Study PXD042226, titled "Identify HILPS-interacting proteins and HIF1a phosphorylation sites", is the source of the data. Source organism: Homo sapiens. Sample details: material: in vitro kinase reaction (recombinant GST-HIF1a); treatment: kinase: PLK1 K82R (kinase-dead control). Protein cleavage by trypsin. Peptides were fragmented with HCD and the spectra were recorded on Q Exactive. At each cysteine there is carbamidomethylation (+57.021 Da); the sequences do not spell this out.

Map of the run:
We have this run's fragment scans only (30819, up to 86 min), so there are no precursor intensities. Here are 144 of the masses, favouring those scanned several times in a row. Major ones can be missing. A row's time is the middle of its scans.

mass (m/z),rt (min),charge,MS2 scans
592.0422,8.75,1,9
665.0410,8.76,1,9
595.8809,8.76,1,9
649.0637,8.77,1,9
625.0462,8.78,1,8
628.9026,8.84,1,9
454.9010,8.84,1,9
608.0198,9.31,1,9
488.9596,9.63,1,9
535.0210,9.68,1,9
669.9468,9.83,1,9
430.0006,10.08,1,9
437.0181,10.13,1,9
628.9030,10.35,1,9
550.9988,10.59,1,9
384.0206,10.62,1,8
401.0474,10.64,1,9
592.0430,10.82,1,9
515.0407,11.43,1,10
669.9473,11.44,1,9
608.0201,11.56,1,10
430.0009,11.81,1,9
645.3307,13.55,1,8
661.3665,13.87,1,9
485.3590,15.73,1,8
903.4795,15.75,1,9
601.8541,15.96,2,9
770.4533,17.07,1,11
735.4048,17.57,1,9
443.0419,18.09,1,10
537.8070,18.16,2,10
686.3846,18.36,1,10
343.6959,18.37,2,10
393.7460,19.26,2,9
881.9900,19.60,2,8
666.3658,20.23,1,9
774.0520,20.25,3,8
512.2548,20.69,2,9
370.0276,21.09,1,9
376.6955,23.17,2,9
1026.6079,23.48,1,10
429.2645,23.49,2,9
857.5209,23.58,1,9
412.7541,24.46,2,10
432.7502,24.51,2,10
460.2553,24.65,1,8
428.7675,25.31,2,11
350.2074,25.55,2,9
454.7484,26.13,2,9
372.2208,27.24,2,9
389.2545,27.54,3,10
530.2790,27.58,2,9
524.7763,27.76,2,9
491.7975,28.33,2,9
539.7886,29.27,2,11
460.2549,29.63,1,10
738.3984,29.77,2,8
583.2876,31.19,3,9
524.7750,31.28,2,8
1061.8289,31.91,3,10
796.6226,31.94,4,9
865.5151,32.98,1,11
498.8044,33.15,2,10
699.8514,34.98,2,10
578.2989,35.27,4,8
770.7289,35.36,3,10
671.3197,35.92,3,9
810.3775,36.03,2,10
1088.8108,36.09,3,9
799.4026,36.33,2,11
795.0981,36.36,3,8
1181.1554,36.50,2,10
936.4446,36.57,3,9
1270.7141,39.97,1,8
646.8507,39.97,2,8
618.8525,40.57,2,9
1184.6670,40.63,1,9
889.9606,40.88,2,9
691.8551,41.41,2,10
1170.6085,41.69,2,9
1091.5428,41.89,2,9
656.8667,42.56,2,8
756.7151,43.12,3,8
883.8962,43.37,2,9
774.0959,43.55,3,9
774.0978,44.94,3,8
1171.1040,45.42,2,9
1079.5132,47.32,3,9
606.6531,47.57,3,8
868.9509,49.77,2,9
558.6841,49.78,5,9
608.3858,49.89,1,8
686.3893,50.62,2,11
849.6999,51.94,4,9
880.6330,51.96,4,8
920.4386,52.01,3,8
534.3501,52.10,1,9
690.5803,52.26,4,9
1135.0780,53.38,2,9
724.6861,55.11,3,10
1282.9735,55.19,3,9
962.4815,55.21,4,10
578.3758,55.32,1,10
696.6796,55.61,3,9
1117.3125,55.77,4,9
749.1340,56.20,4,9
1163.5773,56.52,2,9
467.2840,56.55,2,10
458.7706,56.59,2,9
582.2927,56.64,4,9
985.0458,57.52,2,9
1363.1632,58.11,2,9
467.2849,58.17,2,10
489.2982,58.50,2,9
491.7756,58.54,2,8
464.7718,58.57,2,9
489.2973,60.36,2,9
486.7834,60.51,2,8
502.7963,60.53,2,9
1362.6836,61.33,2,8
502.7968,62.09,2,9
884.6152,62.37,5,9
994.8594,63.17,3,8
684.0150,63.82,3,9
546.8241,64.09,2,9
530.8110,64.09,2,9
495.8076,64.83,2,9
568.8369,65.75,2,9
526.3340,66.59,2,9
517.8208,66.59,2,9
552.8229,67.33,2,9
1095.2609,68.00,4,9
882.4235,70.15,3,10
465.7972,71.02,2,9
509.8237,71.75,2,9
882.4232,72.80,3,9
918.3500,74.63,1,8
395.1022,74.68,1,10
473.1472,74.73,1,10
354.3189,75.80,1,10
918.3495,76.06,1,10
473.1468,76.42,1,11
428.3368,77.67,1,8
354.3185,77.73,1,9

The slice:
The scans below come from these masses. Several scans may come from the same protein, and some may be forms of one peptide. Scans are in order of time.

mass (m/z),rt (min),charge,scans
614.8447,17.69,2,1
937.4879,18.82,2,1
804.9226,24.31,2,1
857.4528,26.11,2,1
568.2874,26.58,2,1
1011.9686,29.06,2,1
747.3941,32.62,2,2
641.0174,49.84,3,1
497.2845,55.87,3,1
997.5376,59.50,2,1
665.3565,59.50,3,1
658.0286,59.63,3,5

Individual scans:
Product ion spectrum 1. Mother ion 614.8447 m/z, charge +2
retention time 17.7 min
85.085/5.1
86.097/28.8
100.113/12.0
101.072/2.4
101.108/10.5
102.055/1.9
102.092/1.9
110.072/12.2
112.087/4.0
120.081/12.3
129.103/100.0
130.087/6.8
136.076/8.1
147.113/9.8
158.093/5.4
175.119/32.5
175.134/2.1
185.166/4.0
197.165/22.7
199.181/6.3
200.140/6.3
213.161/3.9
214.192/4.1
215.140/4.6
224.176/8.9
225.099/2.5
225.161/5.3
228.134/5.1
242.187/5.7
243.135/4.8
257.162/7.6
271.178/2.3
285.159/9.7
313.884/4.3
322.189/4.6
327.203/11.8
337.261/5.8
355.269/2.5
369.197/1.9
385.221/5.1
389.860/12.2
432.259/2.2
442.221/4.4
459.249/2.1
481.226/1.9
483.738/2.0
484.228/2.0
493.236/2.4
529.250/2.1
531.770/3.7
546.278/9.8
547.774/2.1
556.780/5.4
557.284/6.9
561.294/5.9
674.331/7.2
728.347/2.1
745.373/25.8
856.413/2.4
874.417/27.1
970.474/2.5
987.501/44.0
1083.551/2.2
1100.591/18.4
Interpreted peaks: 175.119 = y_1, 322.189 = y_2, 459.249 = y_3, 546.278 = y_4, 674.331 = y_5, 745.373 = y_6, 874.417 = y_7, 987.501 = y_8, 1100.591 = y_9, 242.187 = b_2, 355.269 = b_3, 158.093 = y_1-NH3, 442.221 = y_3-NH3, 529.250 = y_4-NH3, 728.347 = y_6-NH3, 856.413 = y_7-H2O, 970.474 = y_8-NH3, 1083.551 = y_9-NH3, 224.176 = b_2-H2O, 225.161 = b_2-NH3, 337.261 = b_3-H2O, 101.108 = a_1, 214.192 = a_2, 215.140 = internal LE-CO, 225.099 = internal SH, 243.135 = internal LE, 86.097 = imm(L/I), 101.072 = imm(Q), 102.055 = imm(E), 110.072 = imm(H), 112.087 = imm(R-NH3), 120.081 = imm(F)
Likeliest peptide: KLLEAQSHFR - secure, 99%

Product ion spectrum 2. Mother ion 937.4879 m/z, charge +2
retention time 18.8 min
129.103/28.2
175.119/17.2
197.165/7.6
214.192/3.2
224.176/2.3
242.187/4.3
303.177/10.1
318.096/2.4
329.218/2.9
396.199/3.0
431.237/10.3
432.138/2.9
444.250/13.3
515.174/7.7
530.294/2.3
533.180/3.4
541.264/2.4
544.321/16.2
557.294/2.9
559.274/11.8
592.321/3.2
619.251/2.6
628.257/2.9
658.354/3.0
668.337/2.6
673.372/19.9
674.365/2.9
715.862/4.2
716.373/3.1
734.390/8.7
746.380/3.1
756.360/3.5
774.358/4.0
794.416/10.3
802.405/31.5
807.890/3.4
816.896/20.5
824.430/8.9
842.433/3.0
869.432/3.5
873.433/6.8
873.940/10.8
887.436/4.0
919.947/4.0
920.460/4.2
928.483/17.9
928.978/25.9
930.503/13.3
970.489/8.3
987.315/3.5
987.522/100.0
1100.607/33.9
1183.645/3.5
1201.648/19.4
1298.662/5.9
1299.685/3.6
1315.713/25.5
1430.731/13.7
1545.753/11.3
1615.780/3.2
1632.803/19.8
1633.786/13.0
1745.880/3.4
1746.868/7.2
Interpreted peaks: 175.119 = y_1, 303.177 = y_2, 431.237 = y_3, 544.321 = y_4, 673.372 = y_5, 802.405 = y_6, 930.503 = y_7, 987.522 = y_8, 1100.607 = y_9, 1201.648 = y_10, 1315.713 = y_11, 658.354 = y_11(2+), 1430.731 = y_12, 715.862 = y_12(2+), 1545.753 = y_13, 1632.803 = y_14, 816.896 = y_14(2+), 1745.880 = y_15, 873.433 = y_15(2+), 242.187 = b_2, 329.218 = b_3, 444.250 = b_4, 559.274 = b_5, 774.358 = b_7, 887.436 = b_8, 970.489 = y_8-NH3, 1183.645 = y_10-H2O, 592.321 = y_10-H2O(2+), 1298.662 = y_11-NH3, 1615.780 = y_14-NH3, 807.890 = y_14-H2O(2+), 224.176 = b_2-H2O, 541.264 = b_5-H2O, 756.360 = b_7-H2O, 869.432 = b_8-H2O, 214.192 = a_2, 928.483 = precursor-H2O(2+), 928.978 = precursor-NH3(2+), 318.096 = internal SDD, 432.138 = internal SDDN, 873.940 = y_15(2+) M+1
Likeliest peptide: KLSDDNTIGKEEIQQR - secure, 99%

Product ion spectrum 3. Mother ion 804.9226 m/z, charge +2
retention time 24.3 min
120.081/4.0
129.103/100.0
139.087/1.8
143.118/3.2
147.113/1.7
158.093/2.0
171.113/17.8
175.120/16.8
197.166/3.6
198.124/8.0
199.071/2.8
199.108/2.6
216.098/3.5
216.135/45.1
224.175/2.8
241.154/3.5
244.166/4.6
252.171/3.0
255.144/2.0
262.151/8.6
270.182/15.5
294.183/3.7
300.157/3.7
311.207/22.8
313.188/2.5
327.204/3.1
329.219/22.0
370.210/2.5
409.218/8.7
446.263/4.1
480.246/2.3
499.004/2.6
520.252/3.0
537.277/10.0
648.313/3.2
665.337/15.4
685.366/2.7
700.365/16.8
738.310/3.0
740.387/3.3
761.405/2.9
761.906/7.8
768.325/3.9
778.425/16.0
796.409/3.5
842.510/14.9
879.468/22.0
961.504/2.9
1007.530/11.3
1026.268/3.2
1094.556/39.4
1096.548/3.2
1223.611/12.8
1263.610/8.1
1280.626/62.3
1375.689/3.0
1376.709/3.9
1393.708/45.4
Interpreted peaks: 175.120 = y_1, 262.151 = y_2, 409.218 = y_3, 537.277 = y_4, 665.337 = y_5, 778.425 = y_6, 879.468 = y_7, 1007.530 = y_8, 1094.556 = y_9, 1223.611 = y_10, 1280.626 = y_11, 1393.708 = y_12, 761.405 = y_13(2+), 216.135 = b_2, 329.219 = b_3, 158.093 = y_1-NH3, 520.252 = y_4-NH3, 648.313 = y_5-NH3, 1263.610 = y_11-NH3, 1375.689 = y_12-H2O, 198.124 = b_2-H2O, 199.108 = b_2-NH3, 311.207 = b_3-H2O, 796.409 = precursor-NH3(2+), 143.118 = internal LG-CO, 171.113 = internal LG, 216.098 = internal SQ, 300.157 = internal LGE, 370.210 = internal LQQ, 120.081 = imm(F)
Likeliest peptide: SKLGESQTLQQFSR - secure, 99%

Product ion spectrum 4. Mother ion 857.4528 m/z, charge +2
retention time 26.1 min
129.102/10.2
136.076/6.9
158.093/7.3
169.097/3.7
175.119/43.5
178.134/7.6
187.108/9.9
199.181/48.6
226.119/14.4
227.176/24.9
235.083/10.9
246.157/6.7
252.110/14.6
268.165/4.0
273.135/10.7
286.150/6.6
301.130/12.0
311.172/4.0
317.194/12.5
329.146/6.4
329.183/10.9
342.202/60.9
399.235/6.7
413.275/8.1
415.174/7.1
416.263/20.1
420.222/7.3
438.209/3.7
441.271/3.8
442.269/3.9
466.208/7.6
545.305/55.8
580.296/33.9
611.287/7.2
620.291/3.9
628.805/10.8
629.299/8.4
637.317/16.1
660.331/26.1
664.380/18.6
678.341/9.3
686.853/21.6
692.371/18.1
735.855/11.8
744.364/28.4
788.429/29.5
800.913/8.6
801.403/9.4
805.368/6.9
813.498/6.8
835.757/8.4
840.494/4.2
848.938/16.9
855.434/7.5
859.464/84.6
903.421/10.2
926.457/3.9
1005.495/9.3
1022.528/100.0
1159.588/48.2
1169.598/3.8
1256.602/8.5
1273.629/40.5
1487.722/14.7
Interpreted peaks: 175.119 = y_1, 246.157 = y_2, 317.194 = y_3, 416.263 = y_4, 545.305 = y_5, 660.331 = y_6, 788.429 = y_7, 859.464 = y_8, 1022.528 = y_9, 1159.588 = y_10, 580.296 = y_10(2+), 1273.629 = y_11, 637.317 = y_11(2+), 686.853 = y_12(2+), 1487.722 = y_13, 744.364 = y_13(2+), 800.913 = y_14(2+), 227.176 = b_2, 342.202 = b_3, 441.271 = b_4, 692.371 = b_6, 855.434 = b_7, 1169.598 = b_10, 158.093 = y_1-NH3, 399.235 = y_4-NH3, 1005.495 = y_9-NH3, 1256.602 = y_11-NH3, 628.805 = y_11-NH3(2+), 678.341 = y_12-NH3(2+), 735.855 = y_13-NH3(2+), 199.181 = a_2, 413.275 = a_4, 664.380 = a_6, 848.938 = precursor-NH3(2+), 252.110 = internal NH, 273.135 = internal HY-CO, 301.130 = internal HY, 329.146 = internal DVN, 415.174 = internal NHY, 466.208 = internal DVNH, 136.076 = imm(Y)
Likeliest peptide: LIDVNHYAKDEVAAR - secure, 99%

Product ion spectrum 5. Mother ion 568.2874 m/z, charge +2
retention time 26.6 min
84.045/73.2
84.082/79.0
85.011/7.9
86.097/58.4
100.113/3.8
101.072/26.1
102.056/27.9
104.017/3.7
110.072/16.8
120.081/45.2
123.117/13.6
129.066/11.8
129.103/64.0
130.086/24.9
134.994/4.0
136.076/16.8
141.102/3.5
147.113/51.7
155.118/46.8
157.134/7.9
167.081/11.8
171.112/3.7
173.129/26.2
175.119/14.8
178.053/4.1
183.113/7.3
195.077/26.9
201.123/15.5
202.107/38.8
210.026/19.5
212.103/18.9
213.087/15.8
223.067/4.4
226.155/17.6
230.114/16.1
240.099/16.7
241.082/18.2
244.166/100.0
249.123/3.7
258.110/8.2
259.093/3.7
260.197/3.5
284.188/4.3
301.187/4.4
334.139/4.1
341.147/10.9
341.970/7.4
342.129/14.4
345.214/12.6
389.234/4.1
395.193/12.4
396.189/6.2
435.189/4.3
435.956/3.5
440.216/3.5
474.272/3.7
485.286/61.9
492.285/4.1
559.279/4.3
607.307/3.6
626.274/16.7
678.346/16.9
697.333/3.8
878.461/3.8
Interpreted peaks: 147.113 = y_1, 244.166 = y_2, 345.214 = y_3, 492.285 = y_4, 607.307 = y_5, 678.346 = y_6, 878.461 = y_8, 258.110 = b_2, 129.103 = y_1-H2O, 130.086 = y_1-NH3, 226.155 = y_2-H2O, 474.272 = y_4-H2O, 240.099 = b_2-H2O, 241.082 = b_2-NH3, 341.147 = b_3-H2O, 342.129 = b_3-NH3, 440.216 = b_4-H2O, 626.274 = b_6-H2O, 101.072 = a_1, 230.114 = a_2, 559.279 = precursor-H2O(2+), 334.139 = internal ADF, 435.189 = internal ADFT, 84.045 = imm(E-H2O), 84.082 = imm(K-NH3), 102.056 = imm(E), 120.081 = imm(F)
Likeliest peptide: QETVADFTPK - secure, 99%

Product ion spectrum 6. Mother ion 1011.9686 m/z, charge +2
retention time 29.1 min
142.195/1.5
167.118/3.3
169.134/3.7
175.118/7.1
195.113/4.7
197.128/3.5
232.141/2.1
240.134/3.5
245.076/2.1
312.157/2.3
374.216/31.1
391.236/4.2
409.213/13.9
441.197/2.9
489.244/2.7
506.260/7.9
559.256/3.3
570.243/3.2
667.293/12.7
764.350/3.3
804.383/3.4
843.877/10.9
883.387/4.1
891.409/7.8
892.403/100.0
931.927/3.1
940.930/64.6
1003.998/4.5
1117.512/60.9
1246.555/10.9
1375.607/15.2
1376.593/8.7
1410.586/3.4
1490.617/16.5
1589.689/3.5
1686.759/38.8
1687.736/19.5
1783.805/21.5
Interpreted peaks: 175.118 = y_1, 232.141 = y_2, 374.216 = y_4, 489.244 = y_5, 804.383 = y_8, 891.409 = y_9, 1117.512 = y_11, 559.256 = y_11(2+), 1246.555 = y_12, 1375.607 = y_13, 1490.617 = y_14, 1589.689 = y_15, 1686.759 = y_16, 843.877 = y_16(2+), 1783.805 = y_17, 892.403 = y_17(2+), 940.930 = y_18(2+), 240.134 = b_3, 883.387 = y_17-H2O(2+), 931.927 = y_18-H2O(2+), 167.118 = internal PP-CO, 169.134 = internal PV-CO, 195.113 = internal PP, 197.128 = internal PV, 245.076 = internal DE, 312.157 = internal PVD, 391.236 = internal PPPV, 441.197 = internal PVDE, 506.260 = internal PPPVD, 570.243 = internal PVDEE, 667.293 = internal PPVDEE
Likeliest peptide: AAPPPVDEEPESSEVDAAGR - secure, 99%

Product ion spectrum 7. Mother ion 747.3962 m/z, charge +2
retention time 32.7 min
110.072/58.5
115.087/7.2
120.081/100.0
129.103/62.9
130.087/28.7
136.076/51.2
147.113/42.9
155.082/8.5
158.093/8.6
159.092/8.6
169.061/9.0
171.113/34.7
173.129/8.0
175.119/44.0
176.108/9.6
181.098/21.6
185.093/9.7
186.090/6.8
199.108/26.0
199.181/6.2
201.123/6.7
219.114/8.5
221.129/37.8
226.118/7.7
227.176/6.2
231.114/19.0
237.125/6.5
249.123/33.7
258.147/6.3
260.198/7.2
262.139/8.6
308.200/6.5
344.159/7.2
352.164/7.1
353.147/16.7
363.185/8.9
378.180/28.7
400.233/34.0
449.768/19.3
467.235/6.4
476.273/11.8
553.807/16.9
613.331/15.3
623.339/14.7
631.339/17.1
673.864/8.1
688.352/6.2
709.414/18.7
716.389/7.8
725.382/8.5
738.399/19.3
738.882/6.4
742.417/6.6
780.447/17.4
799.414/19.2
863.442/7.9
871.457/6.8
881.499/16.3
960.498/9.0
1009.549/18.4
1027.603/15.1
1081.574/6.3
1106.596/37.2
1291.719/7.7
Interpreted peaks: 147.113 = y_1, 262.139 = y_2, 363.185 = y_3, 476.273 = y_4, 613.331 = y_5, 799.414 = y_6, 1009.549 = y_8, 1106.596 = y_9, 553.807 = y_9(2+), 186.090 = b_2, 129.103 = y_1-H2O, 130.087 = y_1-NH3, 169.061 = b_2-NH3, 863.442 = b_8-H2O, 158.093 = a_2, 738.399 = precursor-H2O(2+), 738.882 = precursor-NH3(2+), 308.200 = internal PPI, 631.339 = internal PPIWH, 110.072 = imm(H), 159.092 = imm(W)
Likeliest peptide: QGTTPPIWHLTDK - secure, 99%

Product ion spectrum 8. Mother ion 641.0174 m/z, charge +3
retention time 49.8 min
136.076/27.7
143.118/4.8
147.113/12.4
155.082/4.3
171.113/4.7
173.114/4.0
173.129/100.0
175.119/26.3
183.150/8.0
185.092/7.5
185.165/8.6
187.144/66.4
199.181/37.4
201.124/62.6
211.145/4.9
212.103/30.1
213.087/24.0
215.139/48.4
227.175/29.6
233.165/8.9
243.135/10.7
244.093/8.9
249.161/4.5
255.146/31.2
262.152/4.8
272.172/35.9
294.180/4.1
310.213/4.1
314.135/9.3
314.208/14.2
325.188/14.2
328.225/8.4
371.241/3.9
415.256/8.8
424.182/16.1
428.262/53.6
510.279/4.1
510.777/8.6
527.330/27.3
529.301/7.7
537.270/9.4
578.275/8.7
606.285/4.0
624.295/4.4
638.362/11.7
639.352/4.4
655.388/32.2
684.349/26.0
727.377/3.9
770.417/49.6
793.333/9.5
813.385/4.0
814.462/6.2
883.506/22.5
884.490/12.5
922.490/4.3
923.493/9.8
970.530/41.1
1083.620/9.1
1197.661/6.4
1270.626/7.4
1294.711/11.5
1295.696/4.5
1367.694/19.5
Interpreted peaks: 175.119 = y_1, 272.172 = y_2, 371.241 = y_3, 428.262 = y_4, 527.330 = y_5, 655.388 = y_6, 770.417 = y_7, 883.506 = y_8, 970.530 = y_9, 1083.620 = y_10, 1197.661 = y_11, 1294.711 = y_12, 201.124 = b_2, 314.208 = b_3, 415.256 = b_4, 255.146 = y_2-NH3, 638.362 = y_6-NH3, 639.352 = y_12-NH3(2+), 173.129 = a_2, 185.092 = internal PD-CO, 187.144 = internal IT-CO, 212.103 = internal PN, 213.087 = internal PD, 215.139 = internal IT, 244.093 = internal DQ, 314.135 = internal TPD, 325.188 = internal PNL, 424.182 = internal PDPN, 537.270 = internal PDPNL, 624.295 = internal PDPNLS
Likeliest peptide: TVITPDPNLSIDQVGVPR - secure, 99%

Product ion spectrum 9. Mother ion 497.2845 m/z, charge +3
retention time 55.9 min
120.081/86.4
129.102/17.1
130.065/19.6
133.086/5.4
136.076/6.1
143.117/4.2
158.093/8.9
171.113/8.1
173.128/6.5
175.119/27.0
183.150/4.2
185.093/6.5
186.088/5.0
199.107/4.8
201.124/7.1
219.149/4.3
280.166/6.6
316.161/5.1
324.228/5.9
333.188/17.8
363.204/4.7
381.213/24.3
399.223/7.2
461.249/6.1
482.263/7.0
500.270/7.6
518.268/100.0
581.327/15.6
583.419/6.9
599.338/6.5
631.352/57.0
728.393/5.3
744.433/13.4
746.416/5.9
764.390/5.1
Interpreted peaks: 175.119 = y_1, 333.188 = y_3, 461.249 = y_4, 518.268 = y_5, 631.352 = y_6, 744.433 = y_7, 199.107 = b_2, 399.223 = b_4, 500.270 = b_5, 599.338 = b_6, 746.416 = b_7, 158.093 = y_1-NH3, 316.161 = y_3-NH3, 381.213 = b_4-H2O, 482.263 = b_5-H2O, 581.327 = b_6-H2O, 728.393 = b_7-H2O, 171.113 = a_2, 173.128 = internal SL-CO, 185.093 = internal PS, 186.088 = internal GQ, 201.124 = internal SL, 120.081 = imm(F)
Likeliest peptide: TPSLTVFLLGQSAR - secure, 99%

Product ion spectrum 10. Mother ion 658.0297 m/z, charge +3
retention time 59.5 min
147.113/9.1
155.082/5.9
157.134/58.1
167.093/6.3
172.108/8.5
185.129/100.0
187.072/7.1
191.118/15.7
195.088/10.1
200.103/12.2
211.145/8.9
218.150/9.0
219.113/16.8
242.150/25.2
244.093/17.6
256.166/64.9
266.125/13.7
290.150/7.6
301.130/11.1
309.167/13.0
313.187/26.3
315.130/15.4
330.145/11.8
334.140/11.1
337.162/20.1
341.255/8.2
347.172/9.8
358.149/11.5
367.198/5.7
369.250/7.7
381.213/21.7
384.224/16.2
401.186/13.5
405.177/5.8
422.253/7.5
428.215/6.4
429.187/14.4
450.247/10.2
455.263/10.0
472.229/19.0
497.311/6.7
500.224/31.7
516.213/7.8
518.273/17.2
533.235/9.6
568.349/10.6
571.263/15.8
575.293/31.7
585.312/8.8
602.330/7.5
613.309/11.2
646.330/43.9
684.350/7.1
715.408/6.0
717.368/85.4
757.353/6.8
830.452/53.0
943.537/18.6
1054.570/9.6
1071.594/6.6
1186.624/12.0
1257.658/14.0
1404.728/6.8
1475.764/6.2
Interpreted peaks: 147.113 = y_1, 218.150 = y_2, 381.213 = y_3, 518.273 = y_4, 575.293 = y_5, 646.330 = y_6, 717.368 = y_7, 830.452 = y_8, 943.537 = y_9, 1071.594 = y_10, 1186.624 = y_11, 1257.658 = y_12, 1404.728 = y_13, 1475.764 = y_14, 185.129 = b_2, 256.166 = b_3, 369.250 = b_4, 497.311 = b_5, 568.349 = b_6, 715.408 = b_7, 1054.570 = y_10-NH3, 157.134 = a_2, 341.255 = a_4, 167.093 = internal GH-CO, 172.108 = internal QA-CO, 187.072 = internal AD, 191.118 = internal AF-CO, 195.088 = internal GH, 200.103 = internal QA, 219.113 = internal AF, 242.150 = internal LQ, 244.093 = internal DQ, 266.125 = internal AGH, 290.150 = internal AFA, 301.130 = internal HY, 313.187 = internal ALQ, 315.130 = internal ADQ, 334.140 = internal FAD, 337.162 = internal AAGH, 347.172 = internal QAF, 358.149 = internal GHY, 384.224 = internal AALQ, 405.177 = internal AFAD, 428.215 = internal ADQL, 429.187 = internal AGHY
Likeliest peptide: IAALQAFADQLIAAGHYAK - secure, 99%

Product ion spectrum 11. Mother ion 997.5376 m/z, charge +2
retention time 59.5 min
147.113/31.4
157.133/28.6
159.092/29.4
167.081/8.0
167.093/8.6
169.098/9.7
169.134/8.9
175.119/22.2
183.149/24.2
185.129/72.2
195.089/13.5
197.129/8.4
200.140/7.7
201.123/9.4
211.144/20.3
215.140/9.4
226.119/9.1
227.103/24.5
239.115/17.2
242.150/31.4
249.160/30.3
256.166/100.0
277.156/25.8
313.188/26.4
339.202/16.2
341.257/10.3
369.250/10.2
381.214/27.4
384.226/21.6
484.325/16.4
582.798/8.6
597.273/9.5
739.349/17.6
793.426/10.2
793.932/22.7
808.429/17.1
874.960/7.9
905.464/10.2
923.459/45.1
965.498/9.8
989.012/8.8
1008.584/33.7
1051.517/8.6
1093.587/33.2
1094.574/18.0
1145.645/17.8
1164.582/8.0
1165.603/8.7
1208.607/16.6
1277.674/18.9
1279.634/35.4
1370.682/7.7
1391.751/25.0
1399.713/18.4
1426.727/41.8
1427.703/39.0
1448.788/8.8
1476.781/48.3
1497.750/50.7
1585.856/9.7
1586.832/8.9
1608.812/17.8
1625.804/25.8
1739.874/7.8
Compared with scan 10, this peptide measures about 21.99 Da heavier. Recurring here: that scan's b_2, b_3, b_4, y_1 and y_3. Moved by the same mass: that scan's y_11 to 1208.607, y_12 to 1279.634, y_13 to 1426.727, y_14 to 1497.750.
Interpreted peaks: 147.113 = y_1, 381.214 = y_3, 1208.607 = y_11, 1279.634 = y_12, 1426.727 = y_13, 1497.750 = y_14, 1625.804 = y_15, 905.464 = y_17(2+), 185.129 = b_2, 256.166 = b_3, 369.250 = b_4, 923.459 = b_9, 1051.517 = b_10, 1164.582 = b_11, 1277.674 = b_12, 1476.781 = b_15, 200.140 = y_2-H2O, 201.123 = y_2-NH3, 157.133 = a_2, 341.257 = a_4, 1448.788 = a_15, 989.012 = precursor-NH3(2+), 167.093 = internal GH-CO, 195.089 = internal GH, 242.150 = internal LQ, 313.188 = internal ALQ, 384.226 = internal AALQ
Likeliest peptide: IAALQAFADQLIAAGHYAK with a sodium ion in place of a proton (+21.982 Da) (unlocalised) - probable, 90%

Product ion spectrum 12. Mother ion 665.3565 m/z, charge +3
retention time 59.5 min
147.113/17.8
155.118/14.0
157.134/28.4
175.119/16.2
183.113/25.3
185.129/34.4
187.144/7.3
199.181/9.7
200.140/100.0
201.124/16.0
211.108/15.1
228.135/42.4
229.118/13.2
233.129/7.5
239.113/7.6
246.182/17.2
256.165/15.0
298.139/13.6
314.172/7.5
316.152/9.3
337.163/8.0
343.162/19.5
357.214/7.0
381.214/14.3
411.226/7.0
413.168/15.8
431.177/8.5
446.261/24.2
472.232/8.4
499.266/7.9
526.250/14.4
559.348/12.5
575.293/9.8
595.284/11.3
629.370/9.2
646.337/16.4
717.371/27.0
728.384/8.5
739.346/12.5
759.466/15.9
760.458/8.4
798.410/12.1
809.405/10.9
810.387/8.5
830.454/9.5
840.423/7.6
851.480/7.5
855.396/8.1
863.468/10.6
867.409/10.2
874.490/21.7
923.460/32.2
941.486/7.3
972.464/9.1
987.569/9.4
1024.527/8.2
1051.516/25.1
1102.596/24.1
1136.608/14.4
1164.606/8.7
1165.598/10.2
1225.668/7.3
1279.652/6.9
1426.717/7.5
Same neutral mass as scan 11, at another charge and at about the same time. Recurring here: scan 11's b_3, b_9, b_10, b_11, y_1, y_3, y_12 and y_13.
Interpreted peaks: 147.113 = y_1, 381.214 = y_3, 575.293 = y_5, 646.337 = y_6, 717.371 = y_7, 830.454 = y_8, 1279.652 = y_12, 1426.717 = y_13, 185.129 = b_2, 256.165 = b_3, 923.460 = b_9, 1051.516 = b_10, 1164.606 = b_11, 200.140 = y_2-H2O, 201.124 = y_2-NH3, 798.410 = b_16-H2O(2+), 157.134 = a_2, 1136.608 = a_11, 337.163 = internal AAGH
Likeliest peptide: IAALQAFADQLIAAGHYAK and a sodium ion in place of a proton (+21.982 Da), position not fixed by the fragments - probable, 90%

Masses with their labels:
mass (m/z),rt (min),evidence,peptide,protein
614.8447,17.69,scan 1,KLLEAQSHFR,SPTAN1
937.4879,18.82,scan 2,KLSDDNTIGKEEIQQR,SPTAN1
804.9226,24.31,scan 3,SKLGESQTLQQFSR,SPTAN1
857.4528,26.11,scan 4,LIDVNHYAKDEVAAR,SPTAN1
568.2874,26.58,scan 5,QETVADFTPK,PRPF40A
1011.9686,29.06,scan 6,AAPPPVDEEPESSEVDAAGR,SPECC1
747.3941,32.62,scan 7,QGTTPPIWHLTDK,ADAR
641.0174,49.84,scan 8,TVITPDPNLSIDQVGVPR,POLR2A
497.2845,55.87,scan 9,TPSLTVFLLGQSAR,POLR2A
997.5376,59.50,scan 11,"IAALQAFADQLIAAGHYAK and a sodium ion in place of a proton (+21.982 Da), position not fixed by the fragments",SPTAN1
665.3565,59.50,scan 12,"IAALQAFADQLIAAGHYAK plus a sodium ion in place of a proton (+21.982 Da), site not determined",SPTAN1
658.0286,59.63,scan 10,IAALQAFADQLIAAGHYAK,SPTAN1

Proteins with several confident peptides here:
- Scans 1, 2, 3, 4, 10, 11 and 12: 5 peptides of Spectrin alpha chain, non-erythrocytic 1 (SPTAN1, Q13813). These scans cover residues 638-652, 1501-1519, 1545-1558, 1829-1844 and 2078-2087 of its 2472 residues.
- Scans 8 and 9: 2 peptides of DNA-directed RNA polymerase II subunit RPB1 (POLR2A, P24928). These scans cover residues 365-382 and 1136-1149 of its 1970 residues.